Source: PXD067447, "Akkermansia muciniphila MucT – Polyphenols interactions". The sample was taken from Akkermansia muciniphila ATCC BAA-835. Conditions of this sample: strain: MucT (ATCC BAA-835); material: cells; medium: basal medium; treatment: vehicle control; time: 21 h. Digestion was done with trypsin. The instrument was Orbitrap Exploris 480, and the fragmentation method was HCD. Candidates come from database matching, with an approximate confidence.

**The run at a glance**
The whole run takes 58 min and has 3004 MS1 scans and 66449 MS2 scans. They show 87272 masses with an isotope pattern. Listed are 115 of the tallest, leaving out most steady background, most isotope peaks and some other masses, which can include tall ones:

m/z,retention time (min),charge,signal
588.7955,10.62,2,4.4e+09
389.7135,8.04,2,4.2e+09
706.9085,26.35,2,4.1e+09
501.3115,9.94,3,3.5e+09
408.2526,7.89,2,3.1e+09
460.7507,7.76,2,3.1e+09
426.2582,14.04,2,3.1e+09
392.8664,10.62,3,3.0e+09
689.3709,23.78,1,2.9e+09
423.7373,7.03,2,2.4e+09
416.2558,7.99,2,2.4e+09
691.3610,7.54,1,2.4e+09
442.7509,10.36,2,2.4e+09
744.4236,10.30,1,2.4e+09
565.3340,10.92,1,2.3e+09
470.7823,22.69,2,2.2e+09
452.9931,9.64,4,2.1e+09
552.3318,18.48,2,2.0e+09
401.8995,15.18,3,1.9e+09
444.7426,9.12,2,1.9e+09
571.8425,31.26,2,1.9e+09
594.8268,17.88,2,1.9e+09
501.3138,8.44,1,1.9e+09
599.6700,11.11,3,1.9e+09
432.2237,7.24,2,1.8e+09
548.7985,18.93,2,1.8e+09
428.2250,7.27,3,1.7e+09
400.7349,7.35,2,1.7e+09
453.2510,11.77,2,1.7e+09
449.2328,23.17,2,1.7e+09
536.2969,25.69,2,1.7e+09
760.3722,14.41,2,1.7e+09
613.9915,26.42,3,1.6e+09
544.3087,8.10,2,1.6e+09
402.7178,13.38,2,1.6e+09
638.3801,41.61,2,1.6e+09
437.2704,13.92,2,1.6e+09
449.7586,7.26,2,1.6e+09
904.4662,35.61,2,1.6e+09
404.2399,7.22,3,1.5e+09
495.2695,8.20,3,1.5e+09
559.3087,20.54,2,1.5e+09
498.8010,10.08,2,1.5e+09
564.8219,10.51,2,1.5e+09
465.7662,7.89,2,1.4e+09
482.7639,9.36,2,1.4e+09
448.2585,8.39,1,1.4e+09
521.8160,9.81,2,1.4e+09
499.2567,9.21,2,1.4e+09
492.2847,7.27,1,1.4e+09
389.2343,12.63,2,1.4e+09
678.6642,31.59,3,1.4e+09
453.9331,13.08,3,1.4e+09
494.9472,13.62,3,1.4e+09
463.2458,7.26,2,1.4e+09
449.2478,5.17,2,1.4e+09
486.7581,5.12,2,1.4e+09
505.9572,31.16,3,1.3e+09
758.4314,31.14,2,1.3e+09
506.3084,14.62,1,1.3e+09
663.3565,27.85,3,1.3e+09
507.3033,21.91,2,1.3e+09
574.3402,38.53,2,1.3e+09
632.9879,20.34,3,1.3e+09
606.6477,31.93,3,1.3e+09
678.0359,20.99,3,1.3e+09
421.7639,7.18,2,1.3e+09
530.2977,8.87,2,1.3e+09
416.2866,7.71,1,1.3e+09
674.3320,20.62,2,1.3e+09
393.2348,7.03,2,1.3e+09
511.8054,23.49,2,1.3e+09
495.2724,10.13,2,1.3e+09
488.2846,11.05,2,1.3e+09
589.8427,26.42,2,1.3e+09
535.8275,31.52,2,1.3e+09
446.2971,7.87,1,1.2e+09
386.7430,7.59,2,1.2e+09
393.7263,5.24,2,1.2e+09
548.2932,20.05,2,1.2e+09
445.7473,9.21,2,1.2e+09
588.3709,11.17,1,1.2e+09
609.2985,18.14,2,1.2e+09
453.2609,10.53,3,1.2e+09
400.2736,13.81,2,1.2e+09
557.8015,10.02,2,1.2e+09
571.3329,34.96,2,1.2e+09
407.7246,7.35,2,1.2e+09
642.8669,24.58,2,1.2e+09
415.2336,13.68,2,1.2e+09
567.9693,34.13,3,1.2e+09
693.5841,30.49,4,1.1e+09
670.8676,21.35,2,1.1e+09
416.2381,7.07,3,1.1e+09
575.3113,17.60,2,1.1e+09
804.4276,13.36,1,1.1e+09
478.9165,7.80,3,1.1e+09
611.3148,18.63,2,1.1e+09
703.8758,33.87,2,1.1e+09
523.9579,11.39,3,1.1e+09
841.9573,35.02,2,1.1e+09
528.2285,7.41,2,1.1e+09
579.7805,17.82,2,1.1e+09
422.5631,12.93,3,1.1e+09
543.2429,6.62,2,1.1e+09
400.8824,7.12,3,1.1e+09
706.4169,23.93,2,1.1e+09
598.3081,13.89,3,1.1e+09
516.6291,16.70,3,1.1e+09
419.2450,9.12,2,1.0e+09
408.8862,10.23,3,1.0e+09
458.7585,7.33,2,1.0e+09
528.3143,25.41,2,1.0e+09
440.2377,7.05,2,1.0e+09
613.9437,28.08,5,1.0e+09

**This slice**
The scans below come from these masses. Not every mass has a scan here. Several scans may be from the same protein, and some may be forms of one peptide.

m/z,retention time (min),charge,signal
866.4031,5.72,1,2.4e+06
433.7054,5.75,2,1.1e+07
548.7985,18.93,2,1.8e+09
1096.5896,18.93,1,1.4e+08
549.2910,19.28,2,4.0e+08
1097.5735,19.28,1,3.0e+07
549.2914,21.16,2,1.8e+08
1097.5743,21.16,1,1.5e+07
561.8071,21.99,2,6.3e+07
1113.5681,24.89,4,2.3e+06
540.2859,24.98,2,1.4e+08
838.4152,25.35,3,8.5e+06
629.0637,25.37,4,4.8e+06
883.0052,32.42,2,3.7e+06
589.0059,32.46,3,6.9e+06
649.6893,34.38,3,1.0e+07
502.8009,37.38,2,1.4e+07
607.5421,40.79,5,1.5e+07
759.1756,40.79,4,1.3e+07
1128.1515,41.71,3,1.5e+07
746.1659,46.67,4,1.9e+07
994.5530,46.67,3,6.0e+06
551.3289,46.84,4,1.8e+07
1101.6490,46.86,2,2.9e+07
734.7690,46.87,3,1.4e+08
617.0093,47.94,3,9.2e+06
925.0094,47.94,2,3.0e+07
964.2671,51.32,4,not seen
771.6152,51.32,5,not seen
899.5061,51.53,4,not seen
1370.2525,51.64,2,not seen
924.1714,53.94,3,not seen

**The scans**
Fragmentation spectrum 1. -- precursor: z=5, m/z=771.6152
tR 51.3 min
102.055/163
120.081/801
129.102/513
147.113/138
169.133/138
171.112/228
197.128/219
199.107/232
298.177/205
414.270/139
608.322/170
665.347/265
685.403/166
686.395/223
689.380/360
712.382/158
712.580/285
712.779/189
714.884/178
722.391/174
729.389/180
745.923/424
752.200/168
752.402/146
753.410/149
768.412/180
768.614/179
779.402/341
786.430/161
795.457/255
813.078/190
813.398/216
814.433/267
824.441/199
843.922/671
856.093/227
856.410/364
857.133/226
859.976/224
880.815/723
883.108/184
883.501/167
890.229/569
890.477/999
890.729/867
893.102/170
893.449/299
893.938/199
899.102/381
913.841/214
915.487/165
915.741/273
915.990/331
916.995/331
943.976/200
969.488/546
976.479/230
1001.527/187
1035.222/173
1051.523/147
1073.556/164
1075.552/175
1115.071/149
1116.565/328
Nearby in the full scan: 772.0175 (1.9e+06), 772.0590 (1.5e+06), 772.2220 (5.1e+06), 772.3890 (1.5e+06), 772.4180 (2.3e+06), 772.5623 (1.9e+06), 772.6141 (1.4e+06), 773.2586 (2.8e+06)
Possible sequences:
  VPTPTGSLTDFVAVLKKNVTVEEVNAAMKEAAEGPLK (highly likely)
Protein: a variant or close relative of Glyceraldehyde-3-phosphate dehydrogenase (Amuc_1417, B2UKW7)
Annotation: 102.055 imm(E) | 120.081 imm(F) | 129.102 y1-H2O | 147.113 y1 | 169.133 a2 | 197.128 b2 | 298.177 b3 | 414.270 y4 | 608.322 y12++ | 665.347 y13++ | 714.884 y14++ | 753.410 b8 | 779.402 y15++ | 814.433 y8 | 843.922 y16++ | 893.449 y17++ | 943.976 y18++ | 969.488 b10 | 1073.556 y10 | 1116.565 b11

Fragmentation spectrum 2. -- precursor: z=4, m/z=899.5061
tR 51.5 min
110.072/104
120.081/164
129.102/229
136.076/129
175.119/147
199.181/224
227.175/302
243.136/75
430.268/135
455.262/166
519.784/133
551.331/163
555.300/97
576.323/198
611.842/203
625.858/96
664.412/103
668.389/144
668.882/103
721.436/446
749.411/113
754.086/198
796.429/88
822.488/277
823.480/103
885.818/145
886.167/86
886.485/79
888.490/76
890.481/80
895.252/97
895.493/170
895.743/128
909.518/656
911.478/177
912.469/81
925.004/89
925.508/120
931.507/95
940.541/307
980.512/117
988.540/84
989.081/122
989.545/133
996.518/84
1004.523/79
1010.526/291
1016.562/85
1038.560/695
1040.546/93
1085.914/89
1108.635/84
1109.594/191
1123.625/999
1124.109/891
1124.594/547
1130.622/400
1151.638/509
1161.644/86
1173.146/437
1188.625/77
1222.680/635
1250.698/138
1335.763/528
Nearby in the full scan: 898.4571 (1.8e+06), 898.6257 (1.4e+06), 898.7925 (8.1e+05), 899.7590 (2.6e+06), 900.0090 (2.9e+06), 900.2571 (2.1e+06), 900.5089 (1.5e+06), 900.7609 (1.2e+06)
Possible sequences:
  ILITVERDPANLPWKDLGVDVVLESTGLFTKR (almost certain)
Protein: Glyceraldehyde-3-phosphate dehydrogenase (Amuc_1417, B2UKW7)
Annotation: 120.081 imm(F) | 175.119 y1 | 199.181 a2 | 227.175 b2 | 243.136 internal LE | 455.262 y8++ | 519.784 y9++ | 551.331 y4 | 576.323 y10++ | 611.842 b11++ | 625.858 y11++ | 664.412 y5 | 668.389 b12++ | 721.436 y6 | 749.411 b20+++ | 754.086 y20+++ | 822.488 y7 | 885.818 y24+++ | 895.252 precursor-NH3++++ | 909.518 y8 | 925.004 y17++ | 925.508 y17++ iso1 | 931.507 b16++ | 940.541 b8 | 1016.562 b18++ | 1038.560 y9 | 1085.914 y29+++ | 1108.635 b10 | 1123.625 b20++ | 1130.622 y20++ | 1151.638 y10 | 1173.146 b21++ | 1222.680 b11 | 1250.698 y11 | 1335.763 b12

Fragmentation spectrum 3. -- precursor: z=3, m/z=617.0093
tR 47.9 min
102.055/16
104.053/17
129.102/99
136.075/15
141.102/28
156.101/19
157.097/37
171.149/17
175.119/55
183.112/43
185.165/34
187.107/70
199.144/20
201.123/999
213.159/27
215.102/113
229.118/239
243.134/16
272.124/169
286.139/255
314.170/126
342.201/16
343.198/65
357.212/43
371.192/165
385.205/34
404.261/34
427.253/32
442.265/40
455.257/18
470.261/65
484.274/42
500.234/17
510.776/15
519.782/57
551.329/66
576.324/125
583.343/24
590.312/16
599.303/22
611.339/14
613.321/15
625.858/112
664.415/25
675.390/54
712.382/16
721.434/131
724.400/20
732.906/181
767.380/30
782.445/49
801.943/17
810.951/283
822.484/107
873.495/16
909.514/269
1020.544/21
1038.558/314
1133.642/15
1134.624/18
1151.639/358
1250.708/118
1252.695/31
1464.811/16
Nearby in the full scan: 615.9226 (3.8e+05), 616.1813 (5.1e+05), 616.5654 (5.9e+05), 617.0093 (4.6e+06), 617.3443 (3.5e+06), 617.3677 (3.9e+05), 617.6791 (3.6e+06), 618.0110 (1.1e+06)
Relative to scan 2, this peptide measures about 1745.99 Da lighter. Recurring here: that scan's y8, y8++, y9, y9++, y10, y10++, y11 and y11++.
Possible sequences:
  DLGVDVVLESTGLFTKR (almost certain)
Protein: Glyceraldehyde-3-phosphate dehydrogenase (Amuc_1417, B2UKW7)
Annotation: 102.055 imm(E) | 129.102 internal GV-CO | 157.097 internal GV | 171.149 internal VV-CO | 175.119 y1 | 185.165 internal VL-CO | 187.107 internal VD-CO | 199.144 internal VV | 201.123 a2 | 213.159 internal VL | 215.102 internal VD | 229.118 b2 | 243.134 internal LE | 272.124 internal GVD | 286.139 b3 | 314.170 internal VDV | 342.201 internal VLE | 357.212 a4 | 371.192 internal GVDV | 385.205 b4 | 404.261 y3 | 427.253 internal DVVL | 455.257 y8++ | 500.234 b5 | 510.776 y9-H2O++ | 519.782 y9++ | 551.329 y4 | 576.324 y10++ | 599.303 b6 | 625.858 y11++ | 664.415 y5 | 675.390 y12++ | 721.434 y6 | 732.906 y13++ | 782.445 y14++ | 801.943 y15-H2O++ | 810.951 y15++ | 822.484 y7 | 909.514 y8 | 1020.544 y9-H2O | 1038.558 y9 | 1134.624 y10-NH3 | 1151.639 y10 | 1250.708 y11 | 1464.811 y13

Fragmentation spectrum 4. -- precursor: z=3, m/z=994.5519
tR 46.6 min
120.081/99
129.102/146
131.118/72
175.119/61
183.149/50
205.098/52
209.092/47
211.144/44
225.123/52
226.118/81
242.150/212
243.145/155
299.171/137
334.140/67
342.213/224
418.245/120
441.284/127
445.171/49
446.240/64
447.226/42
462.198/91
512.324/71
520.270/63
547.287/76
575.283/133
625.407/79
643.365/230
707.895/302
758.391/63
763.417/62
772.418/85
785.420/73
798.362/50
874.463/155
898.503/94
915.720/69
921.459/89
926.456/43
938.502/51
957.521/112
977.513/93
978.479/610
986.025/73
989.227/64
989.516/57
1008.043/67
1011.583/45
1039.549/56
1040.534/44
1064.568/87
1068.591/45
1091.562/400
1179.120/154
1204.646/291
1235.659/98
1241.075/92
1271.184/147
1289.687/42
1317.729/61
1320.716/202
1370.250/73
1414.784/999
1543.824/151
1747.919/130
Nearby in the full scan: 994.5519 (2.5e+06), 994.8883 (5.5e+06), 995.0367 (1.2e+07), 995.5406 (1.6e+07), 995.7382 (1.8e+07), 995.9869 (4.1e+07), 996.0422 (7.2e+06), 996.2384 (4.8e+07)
Possible sequences:
  NKVVAINDLTPIETIAHLLKYDSTQGK (almost certain)
Protein: Glyceraldehyde-3-phosphate dehydrogenase (Amuc_1417, B2UKW7)
Annotation: 129.102 y1-H2O | 226.118 b2-NH3 | 243.145 b2 | 342.213 b3 | 441.284 b4 | 512.324 b5 | 520.270 y5 | 625.407 b6 | 798.362 y7 | 926.456 y8 | 957.521 y17++ | 1008.043 y18++ | 1039.549 y9 | 1179.120 y21++ | 1235.659 y22++ | 1271.184 y23++ | 1289.687 y11 | 1320.716 y24++ | 1370.250 y25++
Probably co-isolated: LQGFEPILLGYDHFLAR (2+, m/z 995.03): 175.119 y1 | 242.150 b2 | 299.171 b3 | 446.240 b4 | 575.283 b5 | 643.365 y5 | 758.391 y6 | 785.420 b7 | 898.503 b8 | 921.459 y7 | 978.479 y8 | 1011.583 b9 | 1091.562 y9 | 1204.646 y10 | 1317.729 y11 | 1414.784 y12 | 1543.824 y13 | 1747.919 y15

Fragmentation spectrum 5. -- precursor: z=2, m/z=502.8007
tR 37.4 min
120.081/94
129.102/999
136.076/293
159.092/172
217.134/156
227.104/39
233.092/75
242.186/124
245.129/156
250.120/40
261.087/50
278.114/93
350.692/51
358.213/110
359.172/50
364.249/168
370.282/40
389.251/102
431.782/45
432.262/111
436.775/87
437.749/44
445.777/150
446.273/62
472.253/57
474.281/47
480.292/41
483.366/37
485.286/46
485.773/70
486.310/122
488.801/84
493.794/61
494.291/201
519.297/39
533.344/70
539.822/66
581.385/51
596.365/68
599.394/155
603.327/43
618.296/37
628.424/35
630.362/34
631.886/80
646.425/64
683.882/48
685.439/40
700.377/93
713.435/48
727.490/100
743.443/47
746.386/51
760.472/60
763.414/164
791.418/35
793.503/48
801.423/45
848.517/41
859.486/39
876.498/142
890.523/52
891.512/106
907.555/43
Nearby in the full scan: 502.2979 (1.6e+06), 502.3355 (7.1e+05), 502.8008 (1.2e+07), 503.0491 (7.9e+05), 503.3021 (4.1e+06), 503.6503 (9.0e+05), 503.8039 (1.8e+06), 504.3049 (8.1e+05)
Possible sequences:
  KGHPVPGGKK (less likely)
Protein: 4Fe-4S ferredoxin iron-sulfur binding domain protein (Amuc_1009, B2UQV0), if the peptide is right
Annotation: 129.102 y1-H2O | 389.251 y4 | 486.310 y5 | 493.794 precursor-H2O++ | 494.291 precursor-NH3++ | 519.297 b5 | 859.486 y9-NH3 | 876.498 y9

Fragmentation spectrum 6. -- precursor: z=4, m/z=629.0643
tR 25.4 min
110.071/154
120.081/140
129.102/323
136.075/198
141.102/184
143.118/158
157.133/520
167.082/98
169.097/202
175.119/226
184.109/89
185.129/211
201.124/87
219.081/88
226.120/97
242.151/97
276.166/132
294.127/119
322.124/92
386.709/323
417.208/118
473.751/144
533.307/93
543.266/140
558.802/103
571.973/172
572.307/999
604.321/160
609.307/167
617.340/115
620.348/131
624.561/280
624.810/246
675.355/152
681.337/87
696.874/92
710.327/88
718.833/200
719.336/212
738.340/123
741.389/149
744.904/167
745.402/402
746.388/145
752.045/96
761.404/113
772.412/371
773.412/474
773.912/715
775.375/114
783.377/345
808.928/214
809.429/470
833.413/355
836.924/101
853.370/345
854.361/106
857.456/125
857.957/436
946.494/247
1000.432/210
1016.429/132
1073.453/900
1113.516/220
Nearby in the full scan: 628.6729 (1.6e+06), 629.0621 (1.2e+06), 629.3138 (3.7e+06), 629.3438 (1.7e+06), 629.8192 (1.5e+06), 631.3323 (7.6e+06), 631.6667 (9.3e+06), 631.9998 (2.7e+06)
Possible sequences:
  QMVLDRYDSTSTGILSEQDKAR (highly likely)
Protein: Putative signal transduction protein with EFhand domain (Amuc_0274, B2UMR0)
Annotation: 136.075 imm(Y) | 175.119 y1 | 417.208 y7++ | 473.751 y8++ | 558.802 y10++ | 617.340 y5 | 624.561 precursor-H2O++++ | 624.810 precursor-NH3++++ | 681.337 y18+++ | 718.833 b13-H2O++ | 719.336 b13-H2O++ iso1 | 746.388 y6 | 752.045 y20+++ | 775.375 b14-H2O++ | 833.413 y7 | 946.494 y8

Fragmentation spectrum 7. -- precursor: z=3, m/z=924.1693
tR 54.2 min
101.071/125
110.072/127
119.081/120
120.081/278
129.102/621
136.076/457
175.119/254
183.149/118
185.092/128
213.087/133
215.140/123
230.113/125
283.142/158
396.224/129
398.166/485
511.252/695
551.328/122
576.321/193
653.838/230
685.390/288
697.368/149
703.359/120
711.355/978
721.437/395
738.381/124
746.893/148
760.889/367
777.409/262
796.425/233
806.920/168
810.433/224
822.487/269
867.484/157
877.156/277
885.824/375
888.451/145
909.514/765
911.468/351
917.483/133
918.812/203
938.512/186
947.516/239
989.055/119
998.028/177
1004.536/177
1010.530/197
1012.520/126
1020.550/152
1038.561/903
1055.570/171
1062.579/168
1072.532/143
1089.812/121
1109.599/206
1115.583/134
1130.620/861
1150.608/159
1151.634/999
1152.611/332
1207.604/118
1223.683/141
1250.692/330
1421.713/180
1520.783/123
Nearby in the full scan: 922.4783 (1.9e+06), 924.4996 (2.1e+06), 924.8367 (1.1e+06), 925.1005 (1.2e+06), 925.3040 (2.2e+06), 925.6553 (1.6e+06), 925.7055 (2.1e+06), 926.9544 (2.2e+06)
Compared with scan 2, this peptide measures about 824.51 Da lighter. The peaks in common include scan 2's y7, y8, y9, y10, y10++, y11, y20++ and y24+++. Moved by the same mass, divided by the ion's charge: that scan's b11 to 398.166 (b4 here), b12 to 511.252 (b5 here), b20++ to 711.355 (b13++ here), b21++ to 760.889 (b14++ here).
Possible sequences:
  DPANLPWKDLGVDVVLESTGLFTKR (almost certain)
Protein: Glyceraldehyde-3-phosphate dehydrogenase (Amuc_1417, B2UKW7)
Annotation: 120.081 imm(F) | 175.119 y1 | 185.092 a2 | 213.087 b2 | 283.142 internal PAN | 396.224 internal PANL | 398.166 b4 | 511.252 b5 | 551.328 y4 | 576.321 y10++ | 653.838 b12++ | 697.368 internal PWKDLG | 711.355 b13++ | 721.437 y6 | 760.889 b14++ | 810.433 b15++ | 822.487 y7 | 867.484 y16++ | 885.824 y24+++ | 909.514 y8 | 989.055 y18++ | 1020.550 y9-H2O | 1038.561 y9 | 1130.620 y20++ | 1150.608 b10 | 1151.634 y10 | 1207.604 b11 | 1250.692 y11 | 1421.713 b13 | 1520.783 b14

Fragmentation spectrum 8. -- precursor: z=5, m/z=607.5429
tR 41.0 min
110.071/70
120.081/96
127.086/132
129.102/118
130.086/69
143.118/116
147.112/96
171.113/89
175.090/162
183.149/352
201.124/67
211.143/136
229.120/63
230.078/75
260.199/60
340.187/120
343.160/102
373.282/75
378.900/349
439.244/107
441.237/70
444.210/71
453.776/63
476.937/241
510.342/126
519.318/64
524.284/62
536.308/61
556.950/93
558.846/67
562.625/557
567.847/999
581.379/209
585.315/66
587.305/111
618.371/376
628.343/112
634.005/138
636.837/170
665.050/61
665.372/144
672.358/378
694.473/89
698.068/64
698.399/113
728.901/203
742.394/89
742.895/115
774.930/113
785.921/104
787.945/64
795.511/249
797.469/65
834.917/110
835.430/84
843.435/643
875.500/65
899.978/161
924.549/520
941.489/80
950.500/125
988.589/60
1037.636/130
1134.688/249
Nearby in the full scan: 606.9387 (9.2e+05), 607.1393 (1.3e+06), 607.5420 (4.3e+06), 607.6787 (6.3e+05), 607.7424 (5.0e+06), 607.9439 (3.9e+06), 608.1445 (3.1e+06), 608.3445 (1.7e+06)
Possible sequences:
  AMSKEERNKVVAINDLTPIETIAHLLK (almost certain)
Protein: Glyceraldehyde-3-phosphate dehydrogenase (Amuc_1417, B2UKW7)
Annotation: 110.071 imm(H) | 129.102 y1-H2O | 130.086 y1-NH3 | 143.118 internal VA-CO | 147.112 y1 | 171.113 internal VA | 175.090 a2 | 183.149 internal PI-CO | 201.124 internal DL-CO | 211.143 internal PI | 229.120 internal DL | 230.078 internal ND | 260.199 y2 | 340.187 internal PIE | 343.160 internal IND | 373.282 y3 | 378.900 y10+++ | 441.237 internal TPIE | 444.210 internal NDLT | 453.776 y8-H2O++ | 510.342 y4 | 519.318 y9++ | 524.284 b14+++ | 558.846 y10-H2O++ | 562.625 b15+++ | 567.847 y10++ | 581.379 y5 | 587.305 b10++ | 618.371 y11++ | 634.005 b17+++ | 636.837 b11++ | 672.358 b12++ | 728.901 b13++ | 785.921 b14++ | 795.511 y7 | 834.917 b15-NH3++ | 843.435 b15++ | 899.978 b16++ | 924.549 y8 | 941.489 b17-H2O++ | 950.500 b17++ | 1037.636 y9 | 1134.688 y10

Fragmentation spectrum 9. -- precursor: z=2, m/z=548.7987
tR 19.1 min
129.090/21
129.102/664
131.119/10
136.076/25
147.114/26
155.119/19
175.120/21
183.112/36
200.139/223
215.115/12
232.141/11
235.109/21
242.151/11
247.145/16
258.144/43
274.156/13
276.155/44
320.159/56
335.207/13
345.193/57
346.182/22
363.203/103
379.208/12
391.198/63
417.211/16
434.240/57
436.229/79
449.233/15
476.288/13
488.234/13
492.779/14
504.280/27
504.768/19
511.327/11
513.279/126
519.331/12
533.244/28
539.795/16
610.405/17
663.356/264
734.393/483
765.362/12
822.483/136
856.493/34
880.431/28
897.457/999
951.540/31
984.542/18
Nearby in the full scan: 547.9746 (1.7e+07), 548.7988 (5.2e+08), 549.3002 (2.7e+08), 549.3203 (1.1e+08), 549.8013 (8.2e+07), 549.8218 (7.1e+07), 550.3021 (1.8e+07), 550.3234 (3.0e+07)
Possible sequences:
  AKYAINGFGR (almost certain)
Protein: Glyceraldehyde-3-phosphate dehydrogenase (Amuc_1417, B2UKW7)
Annotation: 136.076 imm(Y) | 175.120 y1 | 183.112 b2-NH3 | 200.139 b2 | 215.115 y2-NH3 | 232.141 y2 | 235.109 internal YA | 335.207 a3 | 345.193 b3-H2O | 363.203 b3 | 379.208 y3 | 417.211 b4-NH3 | 434.240 b4 | 436.229 y4 | 449.233 y8++ | 476.288 internal KYAI | 504.768 y9-NH3++ | 513.279 y9++ | 533.244 y5-NH3 | 539.795 precursor-H2O++ | 663.356 y6 | 734.393 y7 | 880.431 y8-NH3 | 897.457 y8
Probably co-isolated: IQLRVPDEK (2+, m/z 549.32): 147.114 y1 | 242.151 b2 | 276.155 y2 | 488.234 y4 | 610.405 b5 | 822.483 b7 | 856.493 y7 | 984.542 y8

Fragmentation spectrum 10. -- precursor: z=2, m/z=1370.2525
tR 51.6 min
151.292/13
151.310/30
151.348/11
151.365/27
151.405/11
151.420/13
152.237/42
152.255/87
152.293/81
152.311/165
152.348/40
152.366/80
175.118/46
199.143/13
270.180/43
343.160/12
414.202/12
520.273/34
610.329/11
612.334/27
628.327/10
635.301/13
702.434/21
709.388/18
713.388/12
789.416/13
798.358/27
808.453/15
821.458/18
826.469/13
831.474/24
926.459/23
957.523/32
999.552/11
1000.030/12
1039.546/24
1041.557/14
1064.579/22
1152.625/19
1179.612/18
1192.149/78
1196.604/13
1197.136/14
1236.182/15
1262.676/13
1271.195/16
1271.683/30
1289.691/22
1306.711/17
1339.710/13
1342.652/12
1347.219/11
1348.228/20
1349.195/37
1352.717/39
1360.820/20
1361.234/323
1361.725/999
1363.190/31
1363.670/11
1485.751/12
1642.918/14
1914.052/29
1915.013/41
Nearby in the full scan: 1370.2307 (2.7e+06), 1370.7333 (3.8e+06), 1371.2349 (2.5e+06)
Relative to scan 4, the neutral mass is about 242.14 Da lighter. Recurring here: scan 4's y5, y7, y8, y9, y11, y17++ and y23++. Moved by the same mass: that scan's b4 to 199.143 (b2 here), b5 to 270.180 (b3 here).
Possible sequences:
  VVAINDLTPIETIAHLLKYDSTQGK (highly likely)
Protein: Glyceraldehyde-3-phosphate dehydrogenase (Amuc_1417, B2UKW7)
Annotation: 199.143 b2 | 270.180 b3 | 343.160 internal IND | 414.202 internal AIND | 520.273 y5 | 612.334 b6 | 635.301 y6 | 798.358 y7 | 808.453 b8-H2O | 826.469 b8 | 926.459 y8 | 957.523 y17++ | 1039.546 y9 | 1064.579 y19++ | 1152.625 y10 | 1262.676 y23-NH3++ | 1271.195 y23++ | 1271.683 y11-H2O | 1289.691 y11 | 1361.234 precursor-H2O++ | 1361.725 precursor-NH3++ | 1914.052 y17

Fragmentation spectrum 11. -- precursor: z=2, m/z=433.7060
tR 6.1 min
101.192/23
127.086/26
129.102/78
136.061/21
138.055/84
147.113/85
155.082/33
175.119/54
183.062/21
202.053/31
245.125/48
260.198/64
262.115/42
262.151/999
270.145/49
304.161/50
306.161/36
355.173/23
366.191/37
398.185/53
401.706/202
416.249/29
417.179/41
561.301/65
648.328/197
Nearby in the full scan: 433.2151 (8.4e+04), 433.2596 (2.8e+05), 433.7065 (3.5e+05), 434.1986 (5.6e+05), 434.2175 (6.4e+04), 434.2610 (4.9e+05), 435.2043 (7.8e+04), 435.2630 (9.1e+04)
Possible sequences:
  AM(ox)SKEER (almost certain)
Protein: Glyceraldehyde-3-phosphate dehydrogenase (Amuc_1417, B2UKW7)
Annotation: 155.082 b2-CH4SO | 175.119 y1 | 304.161 y2 | 398.185 y6++ | 401.706 precursor-CH4SO++ | 417.179 b4-NH3 | 561.301 y4 | 648.328 y5

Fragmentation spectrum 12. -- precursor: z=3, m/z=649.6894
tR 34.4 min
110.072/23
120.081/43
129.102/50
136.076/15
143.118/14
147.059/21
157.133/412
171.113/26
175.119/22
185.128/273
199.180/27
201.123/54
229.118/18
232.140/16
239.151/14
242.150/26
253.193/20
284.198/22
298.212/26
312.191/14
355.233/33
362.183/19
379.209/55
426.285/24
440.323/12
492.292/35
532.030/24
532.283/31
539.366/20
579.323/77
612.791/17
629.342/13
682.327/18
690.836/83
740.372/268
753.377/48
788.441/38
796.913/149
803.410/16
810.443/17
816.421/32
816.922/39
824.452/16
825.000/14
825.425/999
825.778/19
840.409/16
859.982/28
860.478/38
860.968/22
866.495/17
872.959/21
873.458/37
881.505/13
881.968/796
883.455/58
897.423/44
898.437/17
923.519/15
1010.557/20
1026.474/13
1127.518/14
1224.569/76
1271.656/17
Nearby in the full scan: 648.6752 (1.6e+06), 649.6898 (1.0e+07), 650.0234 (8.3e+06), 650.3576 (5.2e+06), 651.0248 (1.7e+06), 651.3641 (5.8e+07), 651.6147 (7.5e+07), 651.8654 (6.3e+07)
Possible sequences: unknown

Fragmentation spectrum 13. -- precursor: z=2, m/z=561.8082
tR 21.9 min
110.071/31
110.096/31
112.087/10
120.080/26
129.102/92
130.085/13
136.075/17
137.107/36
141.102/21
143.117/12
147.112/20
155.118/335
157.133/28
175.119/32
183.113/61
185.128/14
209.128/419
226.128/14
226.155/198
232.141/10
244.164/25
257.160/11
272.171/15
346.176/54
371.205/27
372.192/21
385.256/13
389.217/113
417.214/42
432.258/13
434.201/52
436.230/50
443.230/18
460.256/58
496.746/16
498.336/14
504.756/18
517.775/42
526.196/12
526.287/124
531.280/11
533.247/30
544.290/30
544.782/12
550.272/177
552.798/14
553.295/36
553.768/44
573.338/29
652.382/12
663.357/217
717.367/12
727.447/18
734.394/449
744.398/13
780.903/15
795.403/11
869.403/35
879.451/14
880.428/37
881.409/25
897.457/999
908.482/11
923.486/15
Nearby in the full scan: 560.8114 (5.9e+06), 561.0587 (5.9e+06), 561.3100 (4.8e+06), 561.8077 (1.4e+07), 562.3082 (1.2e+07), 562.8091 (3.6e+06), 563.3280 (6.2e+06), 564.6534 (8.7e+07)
Relative to scan 9, this peptide measures about 26.02 Da heavier. Recurring here: that scan's y1, y2, y4, y6, y7 and y8. Shifted by that mass: scan 9's b2 to 226.155, b3 to 389.217, b4 to 460.256.
Possible sequences:
  (+26)-AKYAINGFGR (more likely than not)
Protein: Glyceraldehyde-3-phosphate dehydrogenase (Amuc_1417, B2UKW7), if the peptide is right
Annotation: 112.087 imm(R-NH3) | 120.080 imm(F) | 136.075 imm(Y) | 157.133 internal AI-CO | 175.119 y1 | 185.128 internal AI | 209.128 b2-NH3 | 226.155 b2 | 232.141 y2 | 371.205 b3-H2O | 372.192 b3-NH3 | 389.217 b3 | 432.258 a4 | 436.230 y4 | 443.230 b4-NH3 | 460.256 b4 | 533.247 y5-NH3 | 550.272 y5 | 552.798 precursor-H2O++ | 553.295 precursor-NH3++ | 573.338 b5 | 663.357 y6 | 717.367 y7-NH3 | 734.394 y7 | 744.398 b7 | 880.428 y8-NH3 | 897.457 y8

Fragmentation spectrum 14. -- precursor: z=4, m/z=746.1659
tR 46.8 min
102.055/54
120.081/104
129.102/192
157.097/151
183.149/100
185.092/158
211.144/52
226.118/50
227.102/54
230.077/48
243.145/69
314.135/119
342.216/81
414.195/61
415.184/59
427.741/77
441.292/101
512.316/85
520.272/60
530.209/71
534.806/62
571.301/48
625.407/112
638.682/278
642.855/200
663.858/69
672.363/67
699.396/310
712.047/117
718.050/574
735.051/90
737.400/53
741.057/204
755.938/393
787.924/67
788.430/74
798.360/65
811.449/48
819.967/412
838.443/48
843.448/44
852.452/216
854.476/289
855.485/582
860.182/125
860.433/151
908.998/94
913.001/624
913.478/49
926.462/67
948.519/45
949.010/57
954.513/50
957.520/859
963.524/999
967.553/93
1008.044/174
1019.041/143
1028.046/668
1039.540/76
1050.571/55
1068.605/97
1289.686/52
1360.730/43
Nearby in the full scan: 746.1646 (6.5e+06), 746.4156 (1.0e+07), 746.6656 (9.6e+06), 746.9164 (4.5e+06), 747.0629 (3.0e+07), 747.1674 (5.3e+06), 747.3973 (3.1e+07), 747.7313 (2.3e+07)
The same neutral mass as scan 4, in a different charge state and at about the same time. The peaks in common include scan 4's b6, y5, y7, y8, y9, y11, y17++ and y18++.
Possible sequences:
  NKVVAINDLTPIETIAHLLKYDSTQGK (almost certain)
Protein: Glyceraldehyde-3-phosphate dehydrogenase (Amuc_1417, B2UKW7)
Annotation: 102.055 imm(E) | 129.102 y1-H2O | 183.149 internal PI-CO | 211.144 internal PI | 226.118 b2-NH3 | 230.077 internal ND | 243.145 b2 | 342.216 b3 | 427.741 b8++ | 512.316 b5 | 520.272 y5 | 534.806 b10++ | 625.407 b6 | 638.682 y17+++ | 672.363 y18+++ | 737.400 y13++ | 787.924 y14++ | 788.430 y14++ iso1 | 798.360 y7 | 811.449 b15++ | 843.448 y15-H2O++ | 852.452 y15++ | 854.476 b8 | 908.998 y16++ | 926.462 y8 | 948.519 y17-H2O++ | 949.010 y17-NH3++ | 957.520 y17++ | 963.524 b18-NH3++ | 967.553 b9 | 1008.044 y18++ | 1039.540 y9 | 1068.605 b10 | 1289.686 y11 | 1360.730 y12

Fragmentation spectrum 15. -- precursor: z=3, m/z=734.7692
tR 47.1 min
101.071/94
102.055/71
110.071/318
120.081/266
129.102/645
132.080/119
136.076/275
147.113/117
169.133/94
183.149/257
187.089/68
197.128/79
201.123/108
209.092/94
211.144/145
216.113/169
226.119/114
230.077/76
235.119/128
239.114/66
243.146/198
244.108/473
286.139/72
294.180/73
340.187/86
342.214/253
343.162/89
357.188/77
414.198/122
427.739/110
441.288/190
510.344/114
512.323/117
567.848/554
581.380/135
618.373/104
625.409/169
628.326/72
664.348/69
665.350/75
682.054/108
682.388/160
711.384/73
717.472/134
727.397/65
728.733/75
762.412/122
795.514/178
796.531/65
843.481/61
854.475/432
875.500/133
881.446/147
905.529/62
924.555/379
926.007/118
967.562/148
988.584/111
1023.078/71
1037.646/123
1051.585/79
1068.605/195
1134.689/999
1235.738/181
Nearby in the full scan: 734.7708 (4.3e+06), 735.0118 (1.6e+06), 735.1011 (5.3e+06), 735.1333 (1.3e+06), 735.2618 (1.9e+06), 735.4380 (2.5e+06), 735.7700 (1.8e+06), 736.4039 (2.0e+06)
Compared with scan 4, the neutral mass is about 779.35 Da lighter. The peaks in common include that scan's b2, b3, b4, b5 and b6. Shifted by that mass, divided by the ion's charge: that scan's y8 to 147.113 (y1 here), y11 to 510.344 (y4 here), y17++ to 567.848 (y10++ here), y18++ to 618.373 (y11++ here).
Possible sequences:
  NKVVAINDLTPIETIAHLLK (almost certain)
Protein: Glyceraldehyde-3-phosphate dehydrogenase (Amuc_1417, B2UKW7)
Annotation: 102.055 imm(E) | 110.071 imm(H) | 129.102 y1-H2O | 147.113 y1 | 183.149 internal PI-CO | 211.144 internal PI | 226.119 b2-NH3 | 230.077 internal ND | 243.146 b2 | 340.187 internal PIE | 342.214 b3 | 343.162 internal IND | 414.198 internal AIND | 427.739 b8++ | 441.288 b4 | 510.344 y4 | 512.323 b5 | 567.848 y10++ | 581.380 y5 | 618.373 y11++ | 625.409 b6 | 795.514 y7 | 854.475 b8 | 924.555 y8 | 967.562 b9 | 1037.646 y9 | 1051.585 b10-NH3 | 1068.605 b10 | 1134.689 y10 | 1235.738 y11

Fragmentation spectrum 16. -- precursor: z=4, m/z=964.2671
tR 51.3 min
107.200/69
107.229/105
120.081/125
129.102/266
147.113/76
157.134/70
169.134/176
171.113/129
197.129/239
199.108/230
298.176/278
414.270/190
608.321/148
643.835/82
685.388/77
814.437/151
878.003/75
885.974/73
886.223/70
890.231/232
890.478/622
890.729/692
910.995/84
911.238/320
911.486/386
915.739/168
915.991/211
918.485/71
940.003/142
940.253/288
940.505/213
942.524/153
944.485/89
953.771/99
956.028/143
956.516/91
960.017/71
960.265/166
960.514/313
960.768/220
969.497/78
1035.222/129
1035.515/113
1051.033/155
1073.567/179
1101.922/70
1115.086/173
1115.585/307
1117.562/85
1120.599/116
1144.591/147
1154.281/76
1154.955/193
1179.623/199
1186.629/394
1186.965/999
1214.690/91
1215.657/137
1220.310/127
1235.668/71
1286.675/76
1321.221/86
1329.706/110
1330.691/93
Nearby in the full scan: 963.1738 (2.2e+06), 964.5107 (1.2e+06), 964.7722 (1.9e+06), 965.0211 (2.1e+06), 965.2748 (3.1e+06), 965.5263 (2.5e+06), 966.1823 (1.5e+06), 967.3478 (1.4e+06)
Same neutral mass as scan 1, in a different charge state and at about the same time. Shared peaks include scan 1's b2, b3, b10, y1, y4, y8, y10 and y12++.
Possible sequences:
  VPTPTGSLTDFVAVLKKNVTVEEVNAAMKEAAEGPLK (highly likely)
Protein: a variant or close relative of Glyceraldehyde-3-phosphate dehydrogenase (Amuc_1417, B2UKW7)
Annotation: 120.081 imm(F) | 129.102 y1-H2O | 147.113 y1 | 169.134 a2 | 197.129 b2 | 298.176 b3 | 414.270 y4 | 608.321 y12++ | 685.388 y7 | 814.437 y8 | 878.003 b17++ | 942.524 y9 | 960.017 precursor-NH3++++ | 960.265 precursor-NH3++++ iso1 | 960.514 precursor-NH3++++ iso2 | 960.768 precursor-NH3++++ iso3 | 969.497 b10 | 1073.567 y10 | 1144.591 y11 | 1215.657 y12 | 1286.675 b13 | 1329.706 y13

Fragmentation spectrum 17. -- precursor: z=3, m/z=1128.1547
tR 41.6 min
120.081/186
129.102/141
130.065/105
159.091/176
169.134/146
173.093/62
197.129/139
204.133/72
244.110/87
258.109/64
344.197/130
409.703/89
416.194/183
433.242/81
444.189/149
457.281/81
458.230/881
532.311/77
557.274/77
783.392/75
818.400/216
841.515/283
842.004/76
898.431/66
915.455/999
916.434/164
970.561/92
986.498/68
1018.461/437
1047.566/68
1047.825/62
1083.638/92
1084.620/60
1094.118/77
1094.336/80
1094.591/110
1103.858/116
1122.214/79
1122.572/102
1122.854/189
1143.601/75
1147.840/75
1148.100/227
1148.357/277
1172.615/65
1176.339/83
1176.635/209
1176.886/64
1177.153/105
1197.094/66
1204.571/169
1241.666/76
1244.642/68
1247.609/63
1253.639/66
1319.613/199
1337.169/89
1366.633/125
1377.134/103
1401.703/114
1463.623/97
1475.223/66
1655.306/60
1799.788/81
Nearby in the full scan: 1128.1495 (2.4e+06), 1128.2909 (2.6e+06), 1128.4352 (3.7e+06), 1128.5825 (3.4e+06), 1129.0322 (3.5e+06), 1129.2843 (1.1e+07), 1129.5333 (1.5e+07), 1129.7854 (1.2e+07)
Possible sequences: unassigned

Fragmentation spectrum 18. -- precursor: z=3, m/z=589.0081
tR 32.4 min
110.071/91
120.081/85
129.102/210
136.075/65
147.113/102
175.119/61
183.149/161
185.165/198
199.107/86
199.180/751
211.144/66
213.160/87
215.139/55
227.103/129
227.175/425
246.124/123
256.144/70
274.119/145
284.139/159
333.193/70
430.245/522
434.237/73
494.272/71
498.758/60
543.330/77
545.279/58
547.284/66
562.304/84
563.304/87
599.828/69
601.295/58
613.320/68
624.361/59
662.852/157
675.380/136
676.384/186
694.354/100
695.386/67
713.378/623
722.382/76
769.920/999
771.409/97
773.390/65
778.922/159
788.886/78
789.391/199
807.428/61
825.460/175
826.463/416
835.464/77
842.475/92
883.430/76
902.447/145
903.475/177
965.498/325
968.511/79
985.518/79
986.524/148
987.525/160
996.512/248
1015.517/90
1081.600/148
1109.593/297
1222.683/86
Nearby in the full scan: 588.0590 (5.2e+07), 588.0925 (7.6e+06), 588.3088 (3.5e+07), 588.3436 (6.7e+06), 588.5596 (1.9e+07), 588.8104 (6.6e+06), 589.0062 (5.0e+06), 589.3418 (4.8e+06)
Possible sequences:
  ILITVERDPANLPWK (almost certain)
Protein: Glyceraldehyde-3-phosphate dehydrogenase (Amuc_1417, B2UKW7)
Annotation: 129.102 y1-H2O | 147.113 y1 | 183.149 internal LP-CO | 199.180 a2 | 211.144 internal LP | 215.139 internal IT | 227.175 b2 | 256.144 internal PW-CO | 284.139 internal PW | 333.193 y2 | 430.245 y3 | 543.330 y4 | 613.320 y10++ | 662.852 y11++ | 713.378 y12++ | 769.920 y13++ | 825.460 y7 | 826.463 y14++ | 1222.683 b11

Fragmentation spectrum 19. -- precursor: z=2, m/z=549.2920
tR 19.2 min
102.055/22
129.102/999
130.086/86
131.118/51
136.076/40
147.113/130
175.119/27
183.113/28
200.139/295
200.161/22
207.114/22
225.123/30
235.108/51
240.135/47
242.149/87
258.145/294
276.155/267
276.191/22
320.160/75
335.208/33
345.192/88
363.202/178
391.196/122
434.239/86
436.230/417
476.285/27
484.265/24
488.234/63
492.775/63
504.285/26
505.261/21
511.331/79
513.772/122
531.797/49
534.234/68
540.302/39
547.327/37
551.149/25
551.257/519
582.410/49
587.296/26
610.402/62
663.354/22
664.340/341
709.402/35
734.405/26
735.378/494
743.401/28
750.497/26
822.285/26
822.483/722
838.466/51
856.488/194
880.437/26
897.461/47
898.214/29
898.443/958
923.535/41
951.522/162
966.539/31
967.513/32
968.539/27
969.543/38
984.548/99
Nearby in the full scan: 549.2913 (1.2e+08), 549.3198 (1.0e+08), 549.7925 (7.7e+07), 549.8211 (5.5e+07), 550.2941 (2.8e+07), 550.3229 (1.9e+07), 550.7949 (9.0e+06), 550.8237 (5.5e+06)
Relative to scan 9, the neutral mass is about 0.99 Da heavier. Recurring here: that scan's b2, b3, b4, y1 and y4. Moved by the same mass, divided by the ion's charge: that scan's y6 to 664.340, y7 to 735.378, y8 to 898.443, y9++ to 513.772.
Possible sequences:
  AKYAIN(deam)GFGR (almost certain)
Protein: Glyceraldehyde-3-phosphate dehydrogenase (Amuc_1417, B2UKW7)
Annotation: 136.076 imm(Y) | 175.119 y1 | 183.113 b2-NH3 | 200.139 b2 | 207.114 internal YA-CO | 235.108 internal YA | 335.208 a3 | 345.192 b3-H2O | 363.202 b3 | 434.239 b4 | 436.230 y4 | 476.285 internal KYAI | 505.261 y9-NH3++ | 513.772 y9++ | 534.234 y5-NH3 | 547.327 b5 | 551.257 y5 | 664.340 y6 | 735.378 y7 | 898.443 y8

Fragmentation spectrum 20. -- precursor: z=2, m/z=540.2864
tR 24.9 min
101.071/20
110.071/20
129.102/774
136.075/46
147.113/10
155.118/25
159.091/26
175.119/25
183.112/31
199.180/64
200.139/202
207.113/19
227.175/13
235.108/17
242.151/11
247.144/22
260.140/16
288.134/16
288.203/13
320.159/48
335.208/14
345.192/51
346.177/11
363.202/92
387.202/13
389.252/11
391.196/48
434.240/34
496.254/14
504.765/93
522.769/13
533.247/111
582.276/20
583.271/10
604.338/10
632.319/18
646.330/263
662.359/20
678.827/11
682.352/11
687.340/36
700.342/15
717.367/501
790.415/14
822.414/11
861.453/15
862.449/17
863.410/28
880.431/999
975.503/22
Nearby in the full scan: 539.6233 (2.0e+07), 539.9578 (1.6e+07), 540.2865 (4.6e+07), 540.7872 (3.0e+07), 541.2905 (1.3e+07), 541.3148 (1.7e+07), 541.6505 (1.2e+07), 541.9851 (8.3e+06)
Compared with scan 9, this peptide measures about 17.02 Da lighter. The peaks in common include that scan's b2, b3, b4 and y1. Shifted by that mass, divided by the ion's charge: that scan's y6 to 646.330, y7 to 717.367, y8 to 880.431, y9++ to 504.765.
Possible sequences:
  AKYAIN(-nh3)GFGR (more likely than not)
Protein: Glyceraldehyde-3-phosphate dehydrogenase (Amuc_1417, B2UKW7), if the peptide is right
Annotation: 136.075 imm(Y) | 175.119 y1 | 183.112 b2-NH3 | 200.139 b2 | 207.113 internal YA-CO | 235.108 internal YA | 335.208 a3 | 345.192 b3-H2O | 346.177 b3-NH3 | 363.202 b3 | 434.240 b4 | 496.254 y9-NH3++ | 504.765 y9++ | 533.247 y5 | 646.330 y6 | 700.342 y7-NH3 | 717.367 y7 | 863.410 y8-NH3 | 880.431 y8

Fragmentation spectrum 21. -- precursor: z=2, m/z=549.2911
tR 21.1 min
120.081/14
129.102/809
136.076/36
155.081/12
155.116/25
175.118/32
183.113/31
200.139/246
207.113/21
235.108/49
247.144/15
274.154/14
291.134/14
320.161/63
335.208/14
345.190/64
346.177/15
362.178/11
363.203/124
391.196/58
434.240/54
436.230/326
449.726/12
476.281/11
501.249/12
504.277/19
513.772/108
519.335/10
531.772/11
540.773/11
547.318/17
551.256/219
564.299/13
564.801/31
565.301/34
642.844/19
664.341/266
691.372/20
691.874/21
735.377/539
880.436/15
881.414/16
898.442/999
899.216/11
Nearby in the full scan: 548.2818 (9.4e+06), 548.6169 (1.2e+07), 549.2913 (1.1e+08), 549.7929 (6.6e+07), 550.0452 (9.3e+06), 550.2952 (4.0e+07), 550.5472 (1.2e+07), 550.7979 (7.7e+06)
Same precursor as scan 19, but 2 min later. The peaks in common include that scan's b5, y1, y4, y5, y6, y7, y8 and y9++.
Possible sequences:
  AKYAIN(deam)GFGR (almost certain)
Protein: Glyceraldehyde-3-phosphate dehydrogenase (Amuc_1417, B2UKW7)
Annotation: 120.081 imm(F) | 136.076 imm(Y) | 175.118 y1 | 183.113 b2-NH3 | 200.139 b2 | 207.113 internal YA-CO | 235.108 internal YA | 335.208 a3 | 345.190 b3-H2O | 346.177 b3-NH3 | 362.178 y3-NH3 | 363.203 b3 | 434.240 b4 | 436.230 y4 | 449.726 y8++ | 513.772 y9++ | 540.773 precursor-NH3++ | 547.318 b5 | 551.256 y5 | 664.341 y6 | 735.377 y7 | 881.414 y8-NH3 | 898.442 y8

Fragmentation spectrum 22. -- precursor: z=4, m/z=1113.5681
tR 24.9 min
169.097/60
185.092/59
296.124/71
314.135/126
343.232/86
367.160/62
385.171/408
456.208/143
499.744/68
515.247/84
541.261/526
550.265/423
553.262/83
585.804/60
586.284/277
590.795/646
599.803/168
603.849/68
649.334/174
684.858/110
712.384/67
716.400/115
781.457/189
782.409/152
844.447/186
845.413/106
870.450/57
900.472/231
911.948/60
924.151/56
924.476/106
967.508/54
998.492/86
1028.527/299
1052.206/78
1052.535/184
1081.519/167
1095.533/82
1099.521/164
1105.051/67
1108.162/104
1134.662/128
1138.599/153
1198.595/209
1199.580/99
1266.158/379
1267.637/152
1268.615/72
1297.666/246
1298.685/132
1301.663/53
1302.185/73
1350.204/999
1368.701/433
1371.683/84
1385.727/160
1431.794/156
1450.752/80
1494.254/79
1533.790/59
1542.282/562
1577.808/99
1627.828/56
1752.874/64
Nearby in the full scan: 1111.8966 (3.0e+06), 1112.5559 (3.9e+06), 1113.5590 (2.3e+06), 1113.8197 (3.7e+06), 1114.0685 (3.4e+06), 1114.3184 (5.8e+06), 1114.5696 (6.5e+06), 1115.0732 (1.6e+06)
Possible sequences: not identified

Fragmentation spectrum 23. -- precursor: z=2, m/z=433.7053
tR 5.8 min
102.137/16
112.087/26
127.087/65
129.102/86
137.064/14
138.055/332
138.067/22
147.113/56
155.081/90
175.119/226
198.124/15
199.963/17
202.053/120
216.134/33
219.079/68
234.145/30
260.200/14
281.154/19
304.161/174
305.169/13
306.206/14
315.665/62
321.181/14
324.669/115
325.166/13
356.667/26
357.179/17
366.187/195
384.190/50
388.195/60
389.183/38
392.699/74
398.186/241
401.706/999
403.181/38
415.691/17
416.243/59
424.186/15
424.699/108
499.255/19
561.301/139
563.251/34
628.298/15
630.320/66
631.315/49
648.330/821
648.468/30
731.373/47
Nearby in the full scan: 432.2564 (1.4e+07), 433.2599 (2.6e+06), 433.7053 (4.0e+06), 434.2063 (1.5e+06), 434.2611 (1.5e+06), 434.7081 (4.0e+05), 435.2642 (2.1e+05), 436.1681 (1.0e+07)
The same precursor as scan 11 and at about the same time. Recurring here: scan 11's y1, y2, y4, y5 and y6++.
Possible sequences:
  AM(ox)SKEER (almost certain)
Protein: Glyceraldehyde-3-phosphate dehydrogenase (Amuc_1417, B2UKW7)
Annotation: 112.087 imm(R-NH3) | 155.081 b2-CH4SO | 175.119 y1 | 198.124 internal SK-H2O | 216.134 internal SK | 219.079 b2 | 281.154 y4++ | 304.161 y2 | 315.665 y5-H2O++ | 324.669 y5++ | 366.187 y6-CH4SO++ | 389.183 y6-H2O++ | 398.186 y6++ | 401.706 precursor-CH4SO++ | 424.699 precursor-H2O++ | 561.301 y4 | 563.251 b5 | 628.298 b6-CH4SO | 630.320 y5-H2O | 648.330 y5 | 731.373 y6-CH4SO

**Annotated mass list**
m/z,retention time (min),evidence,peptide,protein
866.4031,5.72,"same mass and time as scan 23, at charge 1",AM(ox)SKEER,Glyceraldehyde-3-phosphate dehydrogenase (B2UKW7)
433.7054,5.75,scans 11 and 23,AM(ox)SKEER,Glyceraldehyde-3-phosphate dehydrogenase (B2UKW7)
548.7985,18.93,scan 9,AKYAINGFGR,Glyceraldehyde-3-phosphate dehydrogenase (B2UKW7)
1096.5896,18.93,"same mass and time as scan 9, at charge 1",AKYAINGFGR,Glyceraldehyde-3-phosphate dehydrogenase (B2UKW7)
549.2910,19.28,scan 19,AKYAIN(deam)GFGR,Glyceraldehyde-3-phosphate dehydrogenase (B2UKW7)
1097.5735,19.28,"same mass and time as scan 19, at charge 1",AKYAIN(deam)GFGR,Glyceraldehyde-3-phosphate dehydrogenase (B2UKW7)
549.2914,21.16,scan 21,AKYAIN(deam)GFGR,Glyceraldehyde-3-phosphate dehydrogenase (B2UKW7)
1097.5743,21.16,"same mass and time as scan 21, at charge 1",AKYAIN(deam)GFGR,Glyceraldehyde-3-phosphate dehydrogenase (B2UKW7)
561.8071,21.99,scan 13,(+26)-AKYAINGFGR (uncertain),"Glyceraldehyde-3-phosphate dehydrogenase (B2UKW7), if the peptide is right"
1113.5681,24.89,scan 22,not assigned,-
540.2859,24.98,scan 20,AKYAIN(-nh3)GFGR (uncertain),"Glyceraldehyde-3-phosphate dehydrogenase (B2UKW7), if the peptide is right"
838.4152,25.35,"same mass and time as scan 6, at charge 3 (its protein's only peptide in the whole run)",QMVLDRYDSTSTGILSEQDKAR,Putative signal transduction protein with EFhand domain (B2UMR0) (rests on one peptide)
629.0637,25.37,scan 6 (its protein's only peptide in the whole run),QMVLDRYDSTSTGILSEQDKAR,Putative signal transduction protein with EFhand domain (B2UMR0) (rests on one peptide)
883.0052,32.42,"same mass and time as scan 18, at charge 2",ILITVERDPANLPWK,Glyceraldehyde-3-phosphate dehydrogenase (B2UKW7)
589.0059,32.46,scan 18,ILITVERDPANLPWK,Glyceraldehyde-3-phosphate dehydrogenase (B2UKW7)
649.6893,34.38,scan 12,not assigned,-
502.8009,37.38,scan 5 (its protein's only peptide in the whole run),KGHPVPGGKK (only a guess),"4Fe-4S ferredoxin iron-sulfur binding domain protein (B2UQV0), if the peptide is right (rests on one peptide)"
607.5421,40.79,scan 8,AMSKEERNKVVAINDLTPIETIAHLLK,Glyceraldehyde-3-phosphate dehydrogenase (B2UKW7)
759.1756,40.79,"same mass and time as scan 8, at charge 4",AMSKEERNKVVAINDLTPIETIAHLLK,Glyceraldehyde-3-phosphate dehydrogenase (B2UKW7)
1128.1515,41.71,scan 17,not assigned,-
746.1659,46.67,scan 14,NKVVAINDLTPIETIAHLLKYDSTQGK,Glyceraldehyde-3-phosphate dehydrogenase (B2UKW7)
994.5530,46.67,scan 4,NKVVAINDLTPIETIAHLLKYDSTQGK,Glyceraldehyde-3-phosphate dehydrogenase (B2UKW7)
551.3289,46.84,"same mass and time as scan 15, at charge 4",NKVVAINDLTPIETIAHLLK,Glyceraldehyde-3-phosphate dehydrogenase (B2UKW7)
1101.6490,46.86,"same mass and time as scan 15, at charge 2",NKVVAINDLTPIETIAHLLK,Glyceraldehyde-3-phosphate dehydrogenase (B2UKW7)
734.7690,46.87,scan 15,NKVVAINDLTPIETIAHLLK,Glyceraldehyde-3-phosphate dehydrogenase (B2UKW7)
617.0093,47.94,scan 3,DLGVDVVLESTGLFTKR,Glyceraldehyde-3-phosphate dehydrogenase (B2UKW7)
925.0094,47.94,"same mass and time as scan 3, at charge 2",DLGVDVVLESTGLFTKR,Glyceraldehyde-3-phosphate dehydrogenase (B2UKW7)
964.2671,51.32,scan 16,VPTPTGSLTDFVAVLKKNVTVEEVNAAMKEAAEGPLK,a variant or close relative of Glyceraldehyde-3-phosphate dehydrogenase (B2UKW7)
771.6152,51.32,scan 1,VPTPTGSLTDFVAVLKKNVTVEEVNAAMKEAAEGPLK,a variant or close relative of Glyceraldehyde-3-phosphate dehydrogenase (B2UKW7)
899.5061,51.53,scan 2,ILITVERDPANLPWKDLGVDVVLESTGLFTKR,Glyceraldehyde-3-phosphate dehydrogenase (B2UKW7)
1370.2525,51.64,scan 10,VVAINDLTPIETIAHLLKYDSTQGK,Glyceraldehyde-3-phosphate dehydrogenase (B2UKW7)
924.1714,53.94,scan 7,DPANLPWKDLGVDVVLESTGLFTKR,Glyceraldehyde-3-phosphate dehydrogenase (B2UKW7)

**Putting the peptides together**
- Scans 1, 2, 3, 4, 7, 8, 9, 10, 11, 14, 15, 16, 18, 19, 21 and 23: 11 peptides of Glyceraldehyde-3-phosphate dehydrogenase (Amuc_1417, B2UKW7) or of its close relatives. Scans 13 and 20 may belong here too.